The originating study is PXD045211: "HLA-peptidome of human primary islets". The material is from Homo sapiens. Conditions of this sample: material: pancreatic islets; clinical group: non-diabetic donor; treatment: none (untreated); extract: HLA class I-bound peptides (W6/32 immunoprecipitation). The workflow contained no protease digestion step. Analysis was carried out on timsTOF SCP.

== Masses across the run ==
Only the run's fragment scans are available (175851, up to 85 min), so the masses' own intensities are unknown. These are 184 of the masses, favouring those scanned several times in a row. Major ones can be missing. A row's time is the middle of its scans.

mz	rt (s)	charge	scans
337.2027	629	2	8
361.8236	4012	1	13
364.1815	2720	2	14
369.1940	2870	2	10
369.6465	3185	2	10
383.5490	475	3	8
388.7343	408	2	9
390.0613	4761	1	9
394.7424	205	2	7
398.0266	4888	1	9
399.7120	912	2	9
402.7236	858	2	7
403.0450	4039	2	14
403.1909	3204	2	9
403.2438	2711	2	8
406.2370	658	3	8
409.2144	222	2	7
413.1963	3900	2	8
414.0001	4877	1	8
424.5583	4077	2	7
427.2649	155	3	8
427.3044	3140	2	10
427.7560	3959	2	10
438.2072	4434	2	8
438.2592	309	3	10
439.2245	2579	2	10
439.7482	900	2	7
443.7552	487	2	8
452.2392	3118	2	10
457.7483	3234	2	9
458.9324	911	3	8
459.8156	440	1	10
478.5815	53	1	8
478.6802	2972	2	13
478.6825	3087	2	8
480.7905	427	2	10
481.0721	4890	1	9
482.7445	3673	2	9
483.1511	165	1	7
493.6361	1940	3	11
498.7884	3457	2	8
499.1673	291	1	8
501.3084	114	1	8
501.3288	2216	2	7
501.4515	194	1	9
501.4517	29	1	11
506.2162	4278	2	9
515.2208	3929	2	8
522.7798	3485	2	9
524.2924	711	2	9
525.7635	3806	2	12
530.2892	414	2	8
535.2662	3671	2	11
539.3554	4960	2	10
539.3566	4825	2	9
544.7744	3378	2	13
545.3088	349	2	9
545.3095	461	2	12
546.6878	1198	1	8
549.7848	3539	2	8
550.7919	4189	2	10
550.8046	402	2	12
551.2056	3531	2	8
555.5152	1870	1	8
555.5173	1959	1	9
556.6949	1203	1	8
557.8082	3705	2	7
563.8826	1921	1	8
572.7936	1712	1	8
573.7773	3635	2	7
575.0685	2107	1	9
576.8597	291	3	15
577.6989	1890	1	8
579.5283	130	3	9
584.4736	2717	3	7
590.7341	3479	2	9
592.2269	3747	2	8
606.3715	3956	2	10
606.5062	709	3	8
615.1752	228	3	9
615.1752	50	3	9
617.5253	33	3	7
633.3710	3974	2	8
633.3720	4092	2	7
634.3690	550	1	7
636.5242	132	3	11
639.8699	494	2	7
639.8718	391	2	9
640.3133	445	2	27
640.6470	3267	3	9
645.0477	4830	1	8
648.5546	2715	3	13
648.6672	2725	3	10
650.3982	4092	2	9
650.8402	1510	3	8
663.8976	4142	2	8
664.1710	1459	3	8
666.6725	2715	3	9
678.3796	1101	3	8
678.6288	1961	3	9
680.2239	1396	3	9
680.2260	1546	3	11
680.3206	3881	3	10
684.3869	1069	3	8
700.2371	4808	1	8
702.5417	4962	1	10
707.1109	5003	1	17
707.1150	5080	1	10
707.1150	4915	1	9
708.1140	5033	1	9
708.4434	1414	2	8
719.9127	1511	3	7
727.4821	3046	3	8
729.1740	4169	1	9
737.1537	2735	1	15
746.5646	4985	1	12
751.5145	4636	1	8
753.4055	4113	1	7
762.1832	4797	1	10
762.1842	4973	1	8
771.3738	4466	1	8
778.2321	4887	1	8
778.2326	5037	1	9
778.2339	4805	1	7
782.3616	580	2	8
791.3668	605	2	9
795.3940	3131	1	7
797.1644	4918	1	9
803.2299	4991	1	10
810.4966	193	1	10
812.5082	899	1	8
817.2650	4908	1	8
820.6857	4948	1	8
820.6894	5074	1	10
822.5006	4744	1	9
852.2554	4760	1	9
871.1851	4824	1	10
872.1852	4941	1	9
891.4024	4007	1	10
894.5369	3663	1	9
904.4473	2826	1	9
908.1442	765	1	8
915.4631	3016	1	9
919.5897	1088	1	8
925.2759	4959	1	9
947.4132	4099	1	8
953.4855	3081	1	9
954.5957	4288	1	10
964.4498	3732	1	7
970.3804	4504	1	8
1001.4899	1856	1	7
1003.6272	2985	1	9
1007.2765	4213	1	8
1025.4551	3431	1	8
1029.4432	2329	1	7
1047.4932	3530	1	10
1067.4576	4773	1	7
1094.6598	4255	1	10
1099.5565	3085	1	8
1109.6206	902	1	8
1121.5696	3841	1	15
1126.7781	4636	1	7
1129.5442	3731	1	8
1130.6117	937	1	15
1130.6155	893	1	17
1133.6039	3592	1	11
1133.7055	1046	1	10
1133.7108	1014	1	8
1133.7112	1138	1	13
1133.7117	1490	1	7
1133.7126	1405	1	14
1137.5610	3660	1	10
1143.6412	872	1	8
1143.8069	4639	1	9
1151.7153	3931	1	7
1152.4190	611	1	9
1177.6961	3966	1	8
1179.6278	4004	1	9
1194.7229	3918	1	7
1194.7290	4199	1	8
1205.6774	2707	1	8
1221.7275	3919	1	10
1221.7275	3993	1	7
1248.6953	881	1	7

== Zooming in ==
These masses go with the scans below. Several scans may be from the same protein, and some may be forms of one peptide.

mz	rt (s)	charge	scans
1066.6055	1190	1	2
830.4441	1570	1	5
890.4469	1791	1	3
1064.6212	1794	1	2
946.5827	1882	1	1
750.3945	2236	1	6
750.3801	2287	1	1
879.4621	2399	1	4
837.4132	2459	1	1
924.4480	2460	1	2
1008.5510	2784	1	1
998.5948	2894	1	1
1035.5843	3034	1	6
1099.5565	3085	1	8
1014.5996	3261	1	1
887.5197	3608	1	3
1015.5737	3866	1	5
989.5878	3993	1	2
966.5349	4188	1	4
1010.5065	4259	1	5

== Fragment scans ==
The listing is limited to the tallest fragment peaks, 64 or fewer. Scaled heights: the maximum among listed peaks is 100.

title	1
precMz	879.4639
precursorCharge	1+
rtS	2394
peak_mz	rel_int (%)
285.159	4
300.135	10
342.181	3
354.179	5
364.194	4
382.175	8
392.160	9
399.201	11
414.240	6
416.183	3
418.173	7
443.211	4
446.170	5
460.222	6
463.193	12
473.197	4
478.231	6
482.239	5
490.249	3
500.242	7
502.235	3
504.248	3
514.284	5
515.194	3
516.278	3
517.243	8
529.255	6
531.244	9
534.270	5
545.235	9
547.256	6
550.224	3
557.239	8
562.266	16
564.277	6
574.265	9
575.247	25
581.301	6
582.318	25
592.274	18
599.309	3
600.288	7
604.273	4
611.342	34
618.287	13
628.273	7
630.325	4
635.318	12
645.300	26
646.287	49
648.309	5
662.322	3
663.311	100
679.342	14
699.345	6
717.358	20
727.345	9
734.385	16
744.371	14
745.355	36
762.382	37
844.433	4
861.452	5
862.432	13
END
Best candidate: SLYGGNAVV
Assignment confidence: 99%
Competing matches: nothing close
Protein: Renin receptor (ATP6AP2, O75787)
What each peak is: 663.31 [b7], 646.29 [b7-NH3], 762.38 [b8], 745.36 [b8-NH3], 645.30 [b7-H2O], 575.25 [b6-NH3], 592.27 [b6], 734.39 [a8], 679.34 [y7], 744.37 [b8-H2O], 862.43 [prec-NH3], 635.32 [a7], 300.14 [int(GGNA)], 392.16 [int(YGGN)], 574.27 [b6-H2O], 460.22 [b5-H2O], 478.23 [b5], 564.28 [a6], 861.45 [prec-H2O], 285.16 [int(NAV)], 342.18 [int(GNAV)], 516.28 [y6], 662.32 [y7-NH3]

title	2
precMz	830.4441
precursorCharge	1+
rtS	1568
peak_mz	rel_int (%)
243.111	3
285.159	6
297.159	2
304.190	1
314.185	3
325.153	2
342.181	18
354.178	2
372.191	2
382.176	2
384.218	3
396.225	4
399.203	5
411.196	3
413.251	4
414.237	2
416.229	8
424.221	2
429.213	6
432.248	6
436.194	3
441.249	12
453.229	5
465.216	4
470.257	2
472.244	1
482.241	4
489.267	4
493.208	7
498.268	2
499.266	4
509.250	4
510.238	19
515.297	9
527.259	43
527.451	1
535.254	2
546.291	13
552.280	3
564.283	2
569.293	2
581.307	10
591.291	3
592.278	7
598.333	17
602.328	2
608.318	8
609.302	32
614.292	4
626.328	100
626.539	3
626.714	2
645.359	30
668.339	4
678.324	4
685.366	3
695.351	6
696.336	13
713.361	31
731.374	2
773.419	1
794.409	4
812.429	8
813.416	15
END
Best candidate: GQVGGQVSV
Assignment confidence: 99%
Competing matches: nothing close
Protein: Keratin, type I cytoskeletal 19 (KRT19, P08727) (or a close relative)
What each peak is: 626.33 [b7], 527.26 [b6], 609.30 [b7-NH3], 713.36 [b8], 645.36 [y7], 510.24 [b6-NH3], 342.18 [b4], 598.33 [a7], 813.42 [prec-NH3], 546.29 [y6], 696.34 [b8-NH3], 812.43 [prec-H2O], 608.32 [b7-H2O], 432.25 [y4], 285.16 [b3], 695.35 [b8-H2O], 399.20 [b5], 489.27 [y5], 509.25 [b6-H2O], 499.27 [a6], 314.19 [a4], 685.37 [a8], 243.11 [int(GGQ)], 414.24 [y4-H2O], 325.15 [b4-NH3], 382.18 [b5-NH3], 372.19 [int(GQVS)], 304.19 [y3], 472.24 [y5-NH3], 773.42 [y8]

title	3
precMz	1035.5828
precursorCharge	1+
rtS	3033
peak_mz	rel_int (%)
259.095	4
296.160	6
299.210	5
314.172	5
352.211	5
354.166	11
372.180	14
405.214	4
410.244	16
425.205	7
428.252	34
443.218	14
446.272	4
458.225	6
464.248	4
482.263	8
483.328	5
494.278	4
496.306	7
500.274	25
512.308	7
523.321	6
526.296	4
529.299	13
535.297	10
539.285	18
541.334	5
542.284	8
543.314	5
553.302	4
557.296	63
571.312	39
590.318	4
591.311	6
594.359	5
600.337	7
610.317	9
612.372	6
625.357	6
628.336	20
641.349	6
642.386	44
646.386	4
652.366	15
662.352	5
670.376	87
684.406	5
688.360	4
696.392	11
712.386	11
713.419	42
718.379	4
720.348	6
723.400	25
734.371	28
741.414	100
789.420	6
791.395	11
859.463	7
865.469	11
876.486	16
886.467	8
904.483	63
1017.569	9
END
Best candidate: GLKEELAYL
Assignment confidence: 99%
Competing matches: nothing close
Protein: Keratin, type I cytoskeletal 19 (KRT19, P08727) (or a close relative)
What each peak is: 741.41 [b7], 670.38 [b6], 557.30 [b5], 904.48 [b8], 642.39 [a6], 713.42 [a7], 428.25 [b4], 500.27 [int(LKEE)], 723.40 [b7-H2O], 539.29 [b5-H2O], 876.49 [a8], 410.24 [b4-H2O], 652.37 [b6-H2O], 443.22 [int(EELA)], 372.18 [int(EEL)], 529.30 [a5], 354.17 [int(EEL-H2O)], 865.47 [y7], 1017.57 [prec-H2O], 886.47 [b8-H2O], 296.16 [int(ELA-H2O)], 299.21 [b3], 314.17 [int(ELA)], 259.10 [int(EE)], 590.32 [y5-H2O]

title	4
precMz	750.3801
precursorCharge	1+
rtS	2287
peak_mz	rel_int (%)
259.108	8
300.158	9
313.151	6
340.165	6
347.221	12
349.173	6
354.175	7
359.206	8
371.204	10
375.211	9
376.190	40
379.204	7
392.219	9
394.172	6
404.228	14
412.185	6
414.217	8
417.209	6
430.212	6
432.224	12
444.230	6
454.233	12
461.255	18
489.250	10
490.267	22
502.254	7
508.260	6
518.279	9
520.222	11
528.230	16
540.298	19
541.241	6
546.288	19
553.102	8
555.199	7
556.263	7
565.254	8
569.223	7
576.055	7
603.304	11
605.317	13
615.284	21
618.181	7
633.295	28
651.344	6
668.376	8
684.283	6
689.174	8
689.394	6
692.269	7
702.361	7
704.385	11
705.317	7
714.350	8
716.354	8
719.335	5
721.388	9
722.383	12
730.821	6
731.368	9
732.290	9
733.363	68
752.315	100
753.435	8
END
Best candidate: FGGLGGGSV
Assignment confidence: 95%
Competing matches: nothing close
Protein: Keratin, type I cytoskeletal 19 (KRT19, P08727) (or a close relative)
What each peak is: 733.36 [prec-NH3], 376.19 [y5], 633.30 [b8], 615.28 [b8-H2O], 546.29 [b7], 461.26 [a6], 404.23 [a5], 605.32 [a8], 432.22 [b5], 603.30 [y8], 489.25 [b6], 518.28 [a7], 375.21 [b4], 259.11 [int(GGGS)], 414.22 [b5-H2O]

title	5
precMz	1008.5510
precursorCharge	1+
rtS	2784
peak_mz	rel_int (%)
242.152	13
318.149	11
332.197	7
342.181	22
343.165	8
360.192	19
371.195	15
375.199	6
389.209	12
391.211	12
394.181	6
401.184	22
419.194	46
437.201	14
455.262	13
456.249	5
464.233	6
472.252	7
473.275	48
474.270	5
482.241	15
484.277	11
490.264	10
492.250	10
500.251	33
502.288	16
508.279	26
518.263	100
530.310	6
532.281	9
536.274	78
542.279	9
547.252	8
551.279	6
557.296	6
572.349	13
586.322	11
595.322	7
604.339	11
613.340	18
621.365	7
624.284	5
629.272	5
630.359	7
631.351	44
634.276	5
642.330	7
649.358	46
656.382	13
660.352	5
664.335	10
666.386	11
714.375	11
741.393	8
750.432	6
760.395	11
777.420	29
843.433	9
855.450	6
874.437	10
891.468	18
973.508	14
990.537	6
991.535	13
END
Best candidate: FSTTVIQNV
Assignment confidence: 99%
Competing matches: nothing close
Protein: V-type proton ATPase subunit D (ATP6V1D, Q9Y5K8)
What each peak is: 518.26 [b5-H2O], 536.27 [b5], 473.28 [y4], 419.19 [b4-H2O], 649.36 [b6], 631.35 [b6-H2O], 777.42 [b7], 508.28 [a5], 342.18 [y3-H2O], 360.19 [y3], 891.47 [b8], 437.20 [b4], 991.54 [prec-NH3], 656.38 [y6-NH3], 572.35 [y5], 455.26 [y4-H2O], 242.15 [int(IQ)], 389.21 [int(STTV)], 760.40 [b7-NH3], 874.44 [b8-NH3], 621.37 [a6], 990.54 [prec-H2O], 456.25 [y4-NH3], 474.27 [y4 M+1]

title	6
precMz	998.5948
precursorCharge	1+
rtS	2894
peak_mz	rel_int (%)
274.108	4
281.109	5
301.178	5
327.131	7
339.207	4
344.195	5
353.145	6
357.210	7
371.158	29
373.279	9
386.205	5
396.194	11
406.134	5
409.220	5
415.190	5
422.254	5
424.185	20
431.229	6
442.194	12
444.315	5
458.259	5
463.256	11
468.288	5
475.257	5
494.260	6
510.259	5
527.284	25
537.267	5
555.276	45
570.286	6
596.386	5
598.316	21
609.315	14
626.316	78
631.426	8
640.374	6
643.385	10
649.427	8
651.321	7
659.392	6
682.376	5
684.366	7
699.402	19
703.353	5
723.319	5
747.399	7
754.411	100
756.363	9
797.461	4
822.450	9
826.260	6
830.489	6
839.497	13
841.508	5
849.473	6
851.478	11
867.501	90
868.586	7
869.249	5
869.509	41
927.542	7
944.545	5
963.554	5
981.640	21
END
Best candidate: APGTDLAKIL
Assignment confidence: 99%
Competing matches: nothing close
Protein: Keratin, type I cytoskeletal 19 (KRT19, P08727) (or a close relative)
What each peak is: 754.41 [b8], 867.50 [b9], 626.32 [b7], 555.28 [b6], 371.16 [int(PGTD)], 527.28 [a6], 598.32 [a7], 424.19 [b5-H2O], 839.50 [a9], 442.19 [b5], 373.28 [y3], 927.54 [y9], 830.49 [y8], 849.47 [b9-H2O], 537.27 [b6-H2O], 444.32 [y4], 274.11 [int(GTD)]

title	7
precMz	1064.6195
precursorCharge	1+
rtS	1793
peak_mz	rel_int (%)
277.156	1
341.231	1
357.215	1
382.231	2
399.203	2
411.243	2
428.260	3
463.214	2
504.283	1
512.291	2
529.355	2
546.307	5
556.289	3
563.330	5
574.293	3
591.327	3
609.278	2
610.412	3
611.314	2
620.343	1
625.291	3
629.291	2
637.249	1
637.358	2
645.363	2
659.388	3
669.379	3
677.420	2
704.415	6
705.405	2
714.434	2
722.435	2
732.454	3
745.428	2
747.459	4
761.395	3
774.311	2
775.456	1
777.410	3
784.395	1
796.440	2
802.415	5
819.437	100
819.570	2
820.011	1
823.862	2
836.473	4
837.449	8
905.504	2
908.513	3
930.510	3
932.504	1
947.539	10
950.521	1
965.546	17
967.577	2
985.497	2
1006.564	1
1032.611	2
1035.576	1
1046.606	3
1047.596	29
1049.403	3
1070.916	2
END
Best candidate: RLASYLDKV
Assignment confidence: 99%
Competing matches: nothing close
Protein: Keratin, type I cytoskeletal 19 (KRT19, P08727) (or a close relative)
What each peak is: 819.44 [b7], 1047.60 [prec-NH3], 947.54 [b8], 704.42 [b6], 802.42 [b7-NH3], 563.33 [a5], 1046.61 [prec-H2O], 930.51 [b8-NH3], 428.26 [b4], 908.51 [y8], 591.33 [b5], 777.41 [y7-H2O], 637.36 [y5], 357.22 [int(LDK)], 341.23 [b3], 277.16 [int(YL)]

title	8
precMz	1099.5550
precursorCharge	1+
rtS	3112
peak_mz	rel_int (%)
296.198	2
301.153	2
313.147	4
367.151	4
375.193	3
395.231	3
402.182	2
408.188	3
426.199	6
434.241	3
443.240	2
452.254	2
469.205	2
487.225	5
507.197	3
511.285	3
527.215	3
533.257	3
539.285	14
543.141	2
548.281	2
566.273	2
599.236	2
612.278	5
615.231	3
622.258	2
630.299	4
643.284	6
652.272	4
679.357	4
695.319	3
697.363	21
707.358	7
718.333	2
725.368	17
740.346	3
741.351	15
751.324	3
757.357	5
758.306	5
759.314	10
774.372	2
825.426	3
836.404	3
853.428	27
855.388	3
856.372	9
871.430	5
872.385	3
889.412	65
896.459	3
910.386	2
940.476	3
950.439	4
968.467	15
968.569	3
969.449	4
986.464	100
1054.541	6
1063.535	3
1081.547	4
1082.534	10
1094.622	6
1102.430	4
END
Best candidate: LPPSGSWQDL
Assignment confidence: 99%
Competing matches: nothing close
Protein: Serine/arginine-rich splicing factor 1 (SRSF1, Q07955) (or a close relative)
What each peak is: 986.46 [y9], 889.41 [y8], 853.43 [b8], 697.36 [a7], 725.37 [b7], 539.29 [b6], 1082.53 [prec-NH3], 707.36 [b7-H2O], 426.20 [int(PPSGS)], 643.28 [int(PSGSWQ)], 612.28 [int(PPSGSW)], 969.45 [y9-NH3], 1081.55 [prec-H2O], 950.44 [b9-H2O], 630.30 [y5-H2O], 434.24 [b5-H2O], 836.40 [b8-NH3], 375.19 [y3], 511.29 [a6], 395.23 [b4], 872.39 [y8-NH3], 825.43 [a8], 402.18 [int(SWQ)], 452.25 [b5]

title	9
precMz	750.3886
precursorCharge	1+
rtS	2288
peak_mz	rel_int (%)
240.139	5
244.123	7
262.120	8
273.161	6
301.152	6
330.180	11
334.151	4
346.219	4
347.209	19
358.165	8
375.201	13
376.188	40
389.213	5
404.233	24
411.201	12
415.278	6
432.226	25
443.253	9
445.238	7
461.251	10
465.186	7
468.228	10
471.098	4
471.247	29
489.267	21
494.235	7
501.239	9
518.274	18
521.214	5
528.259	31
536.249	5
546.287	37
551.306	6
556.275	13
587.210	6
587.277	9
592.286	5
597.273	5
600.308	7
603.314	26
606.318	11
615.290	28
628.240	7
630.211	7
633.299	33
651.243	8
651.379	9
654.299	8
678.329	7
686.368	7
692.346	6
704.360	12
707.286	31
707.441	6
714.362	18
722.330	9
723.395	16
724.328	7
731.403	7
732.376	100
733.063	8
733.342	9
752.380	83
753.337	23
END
The same precursor as scan 4 and at about the same time. The peaks in common include that scan's b4, b5, b8, y5 and y8.
Best candidate: FGGLGGGSV
Assignment confidence: 99%
Competing matches: nothing close
Protein: Keratin, type I cytoskeletal 19 (KRT19, P08727) (or a close relative)
What each peak is: 732.38 [prec-H2O], 376.19 [y5], 633.30 [b8], 528.26 [b7-H2O], 471.25 [b6-H2O], 615.29 [b8-H2O], 603.31 [y8], 432.23 [b5], 404.23 [a5], 489.27 [y6], 347.21 [a4], 375.20 [b4], 733.34 [prec-NH3], 262.12 [b3], 358.17 [y5-H2O], 301.15 [y4-H2O]

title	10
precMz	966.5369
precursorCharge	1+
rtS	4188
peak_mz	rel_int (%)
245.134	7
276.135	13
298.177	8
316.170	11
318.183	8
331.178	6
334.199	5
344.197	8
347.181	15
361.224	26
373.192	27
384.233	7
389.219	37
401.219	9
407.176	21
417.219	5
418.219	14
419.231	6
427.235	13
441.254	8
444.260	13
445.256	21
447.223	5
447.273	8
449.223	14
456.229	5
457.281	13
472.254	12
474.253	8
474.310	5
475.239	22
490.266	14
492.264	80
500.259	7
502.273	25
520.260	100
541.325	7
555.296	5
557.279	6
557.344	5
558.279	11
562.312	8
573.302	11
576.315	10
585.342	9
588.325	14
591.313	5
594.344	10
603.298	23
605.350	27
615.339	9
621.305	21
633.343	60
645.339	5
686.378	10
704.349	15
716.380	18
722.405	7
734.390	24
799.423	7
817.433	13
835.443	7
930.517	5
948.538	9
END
Best candidate: MLAGFITTL
Assignment confidence: 99%
Competing matches: nothing close
Protein: Transmembrane protein 242 (TMEM242, Q9NWH2)
What each peak is: 520.26 [b5], 492.26 [a5], 633.34 [b6], 389.22 [int(LAGF)], 373.19 [b4], 605.35 [a6], 734.39 [b7], 716.38 [b7-H2O], 817.43 [b8-H2O], 276.14 [int(AGF)], 316.17 [b3], 594.34 [y5], 948.54 [prec-H2O], 615.34 [b6-H2O], 447.27 [y4], 318.18 [int(GFI)], 835.44 [b8], 722.41 [y7], 245.13 [b2], 419.23 [int(GFIT)], 334.20 [y3]

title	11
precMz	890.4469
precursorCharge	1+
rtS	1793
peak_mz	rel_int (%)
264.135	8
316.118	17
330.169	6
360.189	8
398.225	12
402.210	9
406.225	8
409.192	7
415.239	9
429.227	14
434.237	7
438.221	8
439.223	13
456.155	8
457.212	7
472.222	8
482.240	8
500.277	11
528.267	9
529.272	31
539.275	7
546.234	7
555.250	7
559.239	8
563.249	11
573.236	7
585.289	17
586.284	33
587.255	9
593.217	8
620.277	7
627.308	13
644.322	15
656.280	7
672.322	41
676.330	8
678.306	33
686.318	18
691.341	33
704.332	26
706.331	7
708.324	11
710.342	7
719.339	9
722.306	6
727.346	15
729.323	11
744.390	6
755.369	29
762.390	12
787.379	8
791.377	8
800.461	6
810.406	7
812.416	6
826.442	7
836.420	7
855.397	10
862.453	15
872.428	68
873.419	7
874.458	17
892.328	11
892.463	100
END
Best candidate: VLDEAGSTV
Assignment confidence: 95%
Competing matches: nothing close
Protein: DDB1- and CUL4-associated factor 1 (DCAF1, Q9Y4B6)
What each peak is: 872.43 [prec-H2O], 672.32 [b7], 678.31 [y7], 755.37 [b8-H2O], 585.29 [b6], 316.12 [int(DEA)], 644.32 [a7], 439.22 [b4-H2O], 500.28 [a5], 563.25 [y6], 528.27 [b5], 791.38 [y8], 457.21 [b4], 434.24 [y5], 873.42 [prec-NH3]

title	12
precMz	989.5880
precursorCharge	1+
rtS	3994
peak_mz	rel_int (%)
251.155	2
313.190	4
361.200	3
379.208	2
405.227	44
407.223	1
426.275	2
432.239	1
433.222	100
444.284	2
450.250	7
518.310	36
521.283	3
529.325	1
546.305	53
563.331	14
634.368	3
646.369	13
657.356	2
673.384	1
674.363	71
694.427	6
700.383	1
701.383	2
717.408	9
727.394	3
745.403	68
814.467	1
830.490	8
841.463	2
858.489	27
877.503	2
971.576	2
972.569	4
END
Best candidate: (pyro)-QLAHIQALI
Assignment confidence: 99%
Competing matches: nothing close
Protein: Keratin, type I cytoskeletal 19 (KRT19, P08727) (or a close relative)
What each peak is: 433.22 [b4], 674.36 [b6], 745.40 [b7], 546.31 [b5], 405.23 [a4], 518.31 [a5], 858.49 [b8], 646.37 [a6], 717.41 [a7], 830.49 [a8], 450.25 [int(AHIQ)], 694.43 [y6], 313.19 [int(IQA)], 727.39 [b7-H2O], 426.28 [y4-H2O], 444.28 [y4], 379.21 [int(HIQ)], 251.16 [int(HI)], 841.46 [b8-NH3], 971.58 [prec-H2O]

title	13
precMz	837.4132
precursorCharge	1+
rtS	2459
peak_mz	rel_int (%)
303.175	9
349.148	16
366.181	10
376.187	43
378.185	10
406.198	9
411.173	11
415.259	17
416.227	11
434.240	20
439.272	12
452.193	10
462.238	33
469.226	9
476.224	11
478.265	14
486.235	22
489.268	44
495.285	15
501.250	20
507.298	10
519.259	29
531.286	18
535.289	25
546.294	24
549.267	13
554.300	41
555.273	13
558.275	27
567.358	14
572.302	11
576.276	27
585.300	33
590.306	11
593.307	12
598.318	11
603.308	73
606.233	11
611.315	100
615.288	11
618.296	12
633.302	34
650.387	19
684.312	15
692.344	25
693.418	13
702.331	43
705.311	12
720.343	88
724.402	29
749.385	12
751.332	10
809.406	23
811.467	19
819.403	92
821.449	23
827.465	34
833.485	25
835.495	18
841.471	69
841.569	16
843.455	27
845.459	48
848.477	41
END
Against scan 9, this peptide measures about 87.02 Da heavier. The peaks in common include scan 9's y5, y6 and y8. Shifted by that mass: scan 9's b3 to 349.15 (b4 here), b5 to 519.26 (b6 here).
Best candidate: SFGGLGGGSV
Assignment confidence: 99%
Competing matches: nothing close
Protein: Keratin, type I cytoskeletal 19 (KRT19, P08727) (or a close relative)
What each peak is: 819.40 [prec-H2O], 720.34 [b9], 603.31 [y8], 489.27 [y6], 376.19 [y5], 702.33 [b9-H2O], 633.30 [b8], 585.30 [y8-H2O], 462.24 [b5], 519.26 [b6], 576.28 [b7], 558.28 [b7-H2O], 692.34 [a9], 546.29 [y7], 434.24 [a5], 501.25 [b6-H2O], 349.15 [b4], 615.29 [b8-H2O]

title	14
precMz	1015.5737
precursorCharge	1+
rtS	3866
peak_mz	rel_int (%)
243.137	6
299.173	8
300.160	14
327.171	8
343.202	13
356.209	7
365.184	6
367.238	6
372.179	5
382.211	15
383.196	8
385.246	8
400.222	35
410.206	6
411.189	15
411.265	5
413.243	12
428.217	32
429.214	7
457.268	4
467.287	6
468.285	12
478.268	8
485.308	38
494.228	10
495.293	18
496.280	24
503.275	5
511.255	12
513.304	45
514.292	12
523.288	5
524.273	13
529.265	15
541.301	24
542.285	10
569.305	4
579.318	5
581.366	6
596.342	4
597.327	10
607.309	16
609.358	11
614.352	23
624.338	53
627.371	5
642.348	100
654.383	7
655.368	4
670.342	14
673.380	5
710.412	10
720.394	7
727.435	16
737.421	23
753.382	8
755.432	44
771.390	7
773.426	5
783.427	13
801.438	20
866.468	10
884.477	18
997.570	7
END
Best candidate: TLQGLEIEL
Assignment confidence: 99%
Competing matches: nothing close
Protein: Keratin, type I cytoskeletal 19 (KRT19, P08727) (or a close relative)
What each peak is: 642.35 [b6], 624.34 [b6-H2O], 513.30 [b5], 755.43 [b7], 485.31 [a5], 400.22 [b4], 428.22 [int(QGLE)], 496.28 [b5-NH3], 614.35 [a6], 737.42 [b7-H2O], 801.44 [y7], 884.48 [b8], 495.29 [b5-H2O], 727.44 [a7], 382.21 [b4-H2O], 300.16 [int(GLE)], 343.20 [b3], 783.43 [y7-H2O], 413.24 [int(GLEI)], 866.47 [b8-H2O], 383.20 [b4-NH3], 299.17 [int(LQG)], 429.21 [int(QGLE) M+1], 997.57 [prec-H2O], 243.14 [y2-H2O], 673.38 [y6], 503.28 [y4], 372.18 [int(EIE)], 655.37 [y6-H2O]

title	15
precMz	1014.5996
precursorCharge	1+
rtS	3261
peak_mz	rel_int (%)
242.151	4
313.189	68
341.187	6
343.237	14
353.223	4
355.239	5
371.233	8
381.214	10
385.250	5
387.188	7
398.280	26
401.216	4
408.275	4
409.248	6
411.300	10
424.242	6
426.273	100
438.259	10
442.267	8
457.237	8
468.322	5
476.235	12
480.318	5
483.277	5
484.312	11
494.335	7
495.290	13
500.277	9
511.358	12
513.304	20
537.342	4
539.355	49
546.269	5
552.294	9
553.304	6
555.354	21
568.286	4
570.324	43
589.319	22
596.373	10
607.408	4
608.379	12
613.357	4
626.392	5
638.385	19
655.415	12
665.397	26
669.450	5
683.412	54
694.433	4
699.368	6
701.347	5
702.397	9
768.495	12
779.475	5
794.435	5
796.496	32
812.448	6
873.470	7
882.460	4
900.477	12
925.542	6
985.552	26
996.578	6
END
Best candidate: IQALISGIEA
Assignment confidence: 99%
Competing matches: nothing close
Protein: Keratin, type I cytoskeletal 19 (KRT19, P08727) (or a close relative)
What each peak is: 426.27 [b4], 313.19 [b3], 683.41 [b7], 539.36 [b5], 796.50 [b8], 665.40 [b7-H2O], 398.28 [a4], 589.32 [y6], 655.42 [a7], 768.50 [a8], 476.24 [y5], 608.38 [b6-H2O], 511.36 [a5], 702.40 [y7], 371.23 [int(LISG)], 387.19 [int(SGIE)], 996.58 [prec-H2O], 925.54 [b9], 626.39 [b6], 385.25 [int(ALIS)], 779.48 [b8-NH3], 242.15 [b2]

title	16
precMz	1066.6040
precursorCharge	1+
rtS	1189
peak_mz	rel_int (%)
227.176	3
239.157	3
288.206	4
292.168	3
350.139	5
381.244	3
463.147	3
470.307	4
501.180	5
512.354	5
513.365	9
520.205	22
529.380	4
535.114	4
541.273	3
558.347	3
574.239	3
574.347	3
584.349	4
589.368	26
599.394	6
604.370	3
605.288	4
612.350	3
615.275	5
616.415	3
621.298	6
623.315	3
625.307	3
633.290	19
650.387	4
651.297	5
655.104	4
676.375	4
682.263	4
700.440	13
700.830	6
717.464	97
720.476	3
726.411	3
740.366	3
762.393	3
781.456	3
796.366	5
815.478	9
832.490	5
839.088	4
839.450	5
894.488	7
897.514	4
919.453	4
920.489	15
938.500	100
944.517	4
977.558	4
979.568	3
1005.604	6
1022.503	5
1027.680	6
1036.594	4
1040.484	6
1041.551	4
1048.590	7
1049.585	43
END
Best candidate: SFDTSLIRK
Assignment confidence: 99%
Competing matches: nothing close
Protein: Renin receptor (ATP6AP2, O75787)
What each peak is: 717.46 [y6], 1049.59 [prec-NH3], 520.21 [b5-H2O], 633.29 [b6-H2O], 920.49 [b8], 700.44 [y6-NH3], 815.48 [y7-NH3], 1048.59 [prec-H2O], 599.39 [y5-NH3], 651.30 [b6], 350.14 [b3], 512.35 [y4-NH3], 832.49 [y7], 529.38 [y4], 470.31 [int(SLIR)], 616.42 [y5], 979.57 [y8], 227.18 [int(LI)]

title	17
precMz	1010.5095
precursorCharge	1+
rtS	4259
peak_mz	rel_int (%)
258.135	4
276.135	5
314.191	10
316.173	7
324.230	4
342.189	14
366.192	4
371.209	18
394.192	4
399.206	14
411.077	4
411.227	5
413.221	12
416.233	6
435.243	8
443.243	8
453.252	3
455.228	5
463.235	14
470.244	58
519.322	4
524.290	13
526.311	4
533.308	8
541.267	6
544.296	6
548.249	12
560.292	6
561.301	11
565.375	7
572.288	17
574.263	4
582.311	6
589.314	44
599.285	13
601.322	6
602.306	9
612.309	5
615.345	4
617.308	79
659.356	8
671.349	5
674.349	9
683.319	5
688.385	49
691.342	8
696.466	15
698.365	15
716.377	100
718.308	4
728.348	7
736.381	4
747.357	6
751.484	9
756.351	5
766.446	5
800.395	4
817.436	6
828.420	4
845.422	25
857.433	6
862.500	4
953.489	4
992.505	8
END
Best candidate: GPPFAFVEF
Assignment confidence: 70%
Competing matches: PPGFAFVEF - 30%
More than one sequence is compatible with the scan.
Protein: Serine/arginine-rich splicing factor 1 (SRSF1, Q07955), if the peptide is right
What each peak is (top candidate): 716.38 [b7], 617.31 [b6], 470.24 [b5], 688.39 [a7], 589.31 [a6], 845.42 [b8], 371.21 [a4], 698.37 [b7-H2O], 463.24 [int(PFAF)], 399.21 [b4], 599.29 [b6-H2O], 413.22 [int(PPFA)], 659.36 [int(PPFAFV)], 992.51 [prec-H2O], 691.34 [int(PFAFVE)], 817.44 [a8], 560.29 [int(PPFAF)], 541.27 [y4], 612.31 [y5], 953.49 [y8], 394.19 [y3]

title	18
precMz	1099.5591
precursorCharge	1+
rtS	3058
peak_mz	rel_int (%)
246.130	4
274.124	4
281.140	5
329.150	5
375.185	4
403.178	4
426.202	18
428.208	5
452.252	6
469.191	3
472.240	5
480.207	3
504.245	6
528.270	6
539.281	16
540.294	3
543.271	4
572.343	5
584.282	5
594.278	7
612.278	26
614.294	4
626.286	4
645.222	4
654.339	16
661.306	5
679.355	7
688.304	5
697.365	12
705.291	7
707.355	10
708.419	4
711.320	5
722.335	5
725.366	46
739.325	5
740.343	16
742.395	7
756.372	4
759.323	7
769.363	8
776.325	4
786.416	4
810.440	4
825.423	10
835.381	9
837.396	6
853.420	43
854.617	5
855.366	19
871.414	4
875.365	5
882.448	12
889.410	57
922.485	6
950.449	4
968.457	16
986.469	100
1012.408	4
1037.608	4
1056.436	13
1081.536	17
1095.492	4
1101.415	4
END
Same precursor as scan 8. Recurring here: scan 8's b5, b6, b7, b8, y3, y8 and y9.
Best candidate: LPPSGSWQDL
Assignment confidence: 99%
Competing matches: nothing close
Protein: Serine/arginine-rich splicing factor 1 (SRSF1, Q07955) (or a close relative)
What each peak is: 986.47 [y9], 889.41 [y8], 725.37 [b7], 853.42 [b8], 612.28 [int(PPSGSW)], 426.20 [int(PPSGS)], 1081.54 [prec-H2O], 539.28 [b6], 968.46 [b9], 697.37 [a7], 707.36 [b7-H2O], 825.42 [a8], 452.25 [b5], 688.30 [y6-NH3], 329.15 [int(PSGS)], 274.12 [int(SW)], 375.19 [y3], 950.45 [b9-H2O], 871.41 [y8-H2O]

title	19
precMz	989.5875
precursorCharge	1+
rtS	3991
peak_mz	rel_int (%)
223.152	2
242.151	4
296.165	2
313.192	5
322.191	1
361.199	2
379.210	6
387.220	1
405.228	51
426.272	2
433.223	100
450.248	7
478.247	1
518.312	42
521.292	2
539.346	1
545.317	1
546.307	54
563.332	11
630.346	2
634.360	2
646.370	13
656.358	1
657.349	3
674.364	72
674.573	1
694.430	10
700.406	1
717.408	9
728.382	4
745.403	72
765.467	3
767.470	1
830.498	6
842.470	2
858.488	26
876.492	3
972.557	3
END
The same precursor as scan 12 and at about the same time. The peaks in common include that scan's b4, b5, b6, b7, b8 and y6.
Best candidate: (pyro)-QLAHIQALI
Assignment confidence: 99%
Competing matches: nothing close
Protein: Keratin, type I cytoskeletal 19 (KRT19, P08727) (or a close relative)
What each peak is: 433.22 [b4], 745.40 [b7], 674.36 [b6], 546.31 [b5], 405.23 [a4], 518.31 [a5], 858.49 [b8], 646.37 [a6], 694.43 [y6], 717.41 [a7], 450.25 [int(AHIQ)], 830.50 [a8], 379.21 [int(HIQ)], 313.19 [int(IQA)], 728.38 [b7-NH3], 242.15 [int(IQ)], 972.56 [prec-NH3], 765.47 [y7], 426.27 [y4-H2O], 296.17 [b3], 656.36 [b6-H2O], 322.19 [int(LAH)]

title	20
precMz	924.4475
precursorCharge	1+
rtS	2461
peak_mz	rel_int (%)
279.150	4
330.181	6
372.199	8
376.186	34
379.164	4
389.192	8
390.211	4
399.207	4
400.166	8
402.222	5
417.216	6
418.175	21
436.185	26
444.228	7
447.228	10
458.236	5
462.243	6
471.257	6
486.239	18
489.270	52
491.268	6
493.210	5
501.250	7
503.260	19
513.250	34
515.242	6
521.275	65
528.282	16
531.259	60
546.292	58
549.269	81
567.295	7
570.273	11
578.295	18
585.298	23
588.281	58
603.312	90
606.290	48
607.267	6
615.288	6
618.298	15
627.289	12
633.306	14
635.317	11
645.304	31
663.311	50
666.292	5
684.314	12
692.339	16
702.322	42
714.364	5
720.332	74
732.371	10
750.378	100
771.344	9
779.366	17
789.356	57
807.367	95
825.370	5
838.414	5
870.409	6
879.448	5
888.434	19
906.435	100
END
Against scan 13, this peptide measures about 87.03 Da heavier. Shared peaks include that scan's y5, y6, y7 and y8. Shifted by that mass: scan 13's b4 to 436.19 (b5 here), b5 to 549.27 (b6 here), b6 to 606.29 (b7 here), b7 to 663.31 (b8 here), b8 to 720.33 (b9 here).
Best candidate: SSFGGLGGGSV
Assignment confidence: 99%
Competing matches: nothing close
Protein: Keratin, type I cytoskeletal 19 (KRT19, P08727) (or a close relative)
What each peak is: 750.38 [y9], 906.44 [prec-H2O], 807.37 [b10], 603.31 [y8], 549.27 [b6], 720.33 [b9], 521.28 [a6], 531.26 [b6-H2O], 588.28 [b7-H2O], 546.29 [y7], 789.36 [b10-H2O], 489.27 [y6], 663.31 [b8], 606.29 [b7], 702.32 [b9-H2O], 376.19 [y5], 645.30 [b8-H2O], 436.19 [b5], 585.30 [y8-H2O], 418.18 [b5-H2O], 578.30 [a7], 779.37 [a10], 528.28 [y7-H2O], 692.34 [a9], 635.32 [a8], 732.37 [y9-H2O], 471.26 [y6-H2O], 379.16 [b4]

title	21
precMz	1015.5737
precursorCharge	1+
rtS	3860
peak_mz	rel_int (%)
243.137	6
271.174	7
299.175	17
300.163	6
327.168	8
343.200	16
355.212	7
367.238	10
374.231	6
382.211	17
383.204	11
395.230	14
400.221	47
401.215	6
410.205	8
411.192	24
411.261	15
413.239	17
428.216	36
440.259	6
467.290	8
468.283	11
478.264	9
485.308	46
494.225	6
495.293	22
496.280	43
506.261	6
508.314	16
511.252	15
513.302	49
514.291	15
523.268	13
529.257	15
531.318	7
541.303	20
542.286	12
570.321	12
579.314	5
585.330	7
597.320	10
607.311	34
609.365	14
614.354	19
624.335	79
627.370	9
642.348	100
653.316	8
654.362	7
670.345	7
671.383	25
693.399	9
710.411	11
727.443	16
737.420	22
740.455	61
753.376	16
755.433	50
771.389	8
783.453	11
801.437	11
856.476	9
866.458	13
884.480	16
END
Same precursor as scan 14 and at about the same time. Recurring here: scan 14's b3, b4, b5, b6, b7, b8 and y7.
Best candidate: TLQGLEIEL
Assignment confidence: 99%
Competing matches: nothing close
Protein: Keratin, type I cytoskeletal 19 (KRT19, P08727) (or a close relative)
What each peak is: 642.35 [b6], 624.34 [b6-H2O], 755.43 [b7], 513.30 [b5], 400.22 [b4], 485.31 [a5], 496.28 [b5-NH3], 428.22 [int(QGLE)], 737.42 [b7-H2O], 495.29 [b5-H2O], 614.35 [a6], 299.18 [int(LQG)], 382.21 [b4-H2O], 413.24 [int(GLEI)], 884.48 [b8], 727.44 [a7], 343.20 [b3], 866.46 [b8-H2O], 801.44 [y7], 856.48 [a8], 374.23 [y3], 243.14 [y2-H2O]

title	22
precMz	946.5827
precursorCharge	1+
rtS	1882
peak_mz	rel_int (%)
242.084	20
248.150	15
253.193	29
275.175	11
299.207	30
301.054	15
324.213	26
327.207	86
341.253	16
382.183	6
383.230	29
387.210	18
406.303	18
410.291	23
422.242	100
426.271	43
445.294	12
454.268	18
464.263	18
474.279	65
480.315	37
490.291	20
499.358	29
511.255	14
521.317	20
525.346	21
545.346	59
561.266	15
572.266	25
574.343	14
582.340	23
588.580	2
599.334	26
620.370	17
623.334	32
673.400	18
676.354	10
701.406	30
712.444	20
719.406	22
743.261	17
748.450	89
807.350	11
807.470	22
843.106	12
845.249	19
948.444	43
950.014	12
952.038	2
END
Best candidate: VVGAVVFQK
Assignment confidence: 99%
Competing matches: nothing close
Protein: Vesicular integral-membrane protein VIP36 (LMAN2, Q12907)
What each peak is: 422.24 [y3], 748.45 [y7], 327.21 [b4], 474.28 [int(VVFQ)], 426.27 [b5], 299.21 [a4], 525.35 [b6], 521.32 [y4], 620.37 [y5], 275.18 [y2]

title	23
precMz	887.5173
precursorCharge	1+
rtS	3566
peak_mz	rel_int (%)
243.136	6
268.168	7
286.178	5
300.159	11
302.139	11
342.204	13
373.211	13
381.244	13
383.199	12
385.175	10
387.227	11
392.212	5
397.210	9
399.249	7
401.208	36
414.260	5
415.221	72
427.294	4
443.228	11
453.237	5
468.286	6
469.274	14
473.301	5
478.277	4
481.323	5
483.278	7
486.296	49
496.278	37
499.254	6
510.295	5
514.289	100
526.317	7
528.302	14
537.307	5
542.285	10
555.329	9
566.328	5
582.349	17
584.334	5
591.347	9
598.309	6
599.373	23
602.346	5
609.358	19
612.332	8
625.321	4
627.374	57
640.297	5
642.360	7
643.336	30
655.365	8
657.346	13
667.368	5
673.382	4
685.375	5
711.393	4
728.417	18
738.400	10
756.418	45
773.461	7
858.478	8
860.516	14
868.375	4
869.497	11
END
Best candidate: LTAEVLEL
Assignment confidence: 99%
Competing matches: nothing close
Protein: Histone H2A.Z (H2AZ1, P0C0S5) (or a close relative)
What each peak is: 514.29 [b5], 415.22 [b4], 627.37 [b6], 486.30 [a5], 756.42 [b7], 496.28 [b5-H2O], 401.21 [int(TAEV)], 599.37 [a6], 609.36 [b6-H2O], 728.42 [a7], 342.20 [int(EVL)], 302.14 [int(TAE)], 869.50 [prec-H2O], 300.16 [int(AEV)], 387.23 [a4], 738.40 [b7-H2O], 397.21 [b4-H2O], 655.37 [y6-H2O], 243.14 [y2-H2O], 473.30 [y4], 602.35 [y5], 286.18 [b3], 584.33 [y5-H2O], 673.38 [y6]

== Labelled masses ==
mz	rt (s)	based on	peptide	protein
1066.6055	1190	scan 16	SFDTSLIRK	ATP6AP2
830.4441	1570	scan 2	GQVGGQVSV	KRT19 (or a close relative)
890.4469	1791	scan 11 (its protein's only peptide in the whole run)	VLDEAGSTV	DCAF1 (rests on one peptide)
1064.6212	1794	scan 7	RLASYLDKV	KRT19 (or a close relative)
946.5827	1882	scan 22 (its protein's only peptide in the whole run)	VVGAVVFQK	LMAN2 (rests on one peptide)
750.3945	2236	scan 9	FGGLGGGSV	KRT19 (or a close relative)
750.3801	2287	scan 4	FGGLGGGSV	KRT19 (or a close relative)
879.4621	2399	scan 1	SLYGGNAVV	ATP6AP2
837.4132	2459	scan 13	SFGGLGGGSV	KRT19 (or a close relative)
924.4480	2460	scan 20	SSFGGLGGGSV	KRT19 (or a close relative)
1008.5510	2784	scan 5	FSTTVIQNV	ATP6V1D
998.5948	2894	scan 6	APGTDLAKIL	KRT19 (or a close relative)
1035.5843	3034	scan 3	GLKEELAYL	KRT19 (or a close relative)
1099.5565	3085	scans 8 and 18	LPPSGSWQDL	SRSF1 (or a close relative)
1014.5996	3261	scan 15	IQALISGIEA	KRT19 (or a close relative)
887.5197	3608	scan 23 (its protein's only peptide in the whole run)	LTAEVLEL	H2AZ1 (or a close relative) (rests on one peptide)
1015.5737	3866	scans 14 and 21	TLQGLEIEL	KRT19 (or a close relative)
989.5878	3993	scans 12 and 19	(pyro)-QLAHIQALI	KRT19 (or a close relative)
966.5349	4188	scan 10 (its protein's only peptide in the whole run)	MLAGFITTL	TMEM242 (rests on one peptide)
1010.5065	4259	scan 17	GPPFAFVEF (uncertain)	SRSF1, if the peptide is right

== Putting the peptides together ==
- Scans 1 and 16: 2 peptides of Renin receptor (ATP6AP2, O75787). These scans cover residues 253-261 and 268-276 of its 350 residues.
- Scans 2, 3, 4, 6, 7, 9, 12, 13, 14, 15, 19, 20 and 21: 10 peptides of Keratin, type I cytoskeletal 19 (KRT19, P08727). These scans cover residues 13-23, 90-98, 206-214, 227-235, 240-249, 302-310 and 334-347 of its 400 residues. 3 of the peptides could also come from a close relative.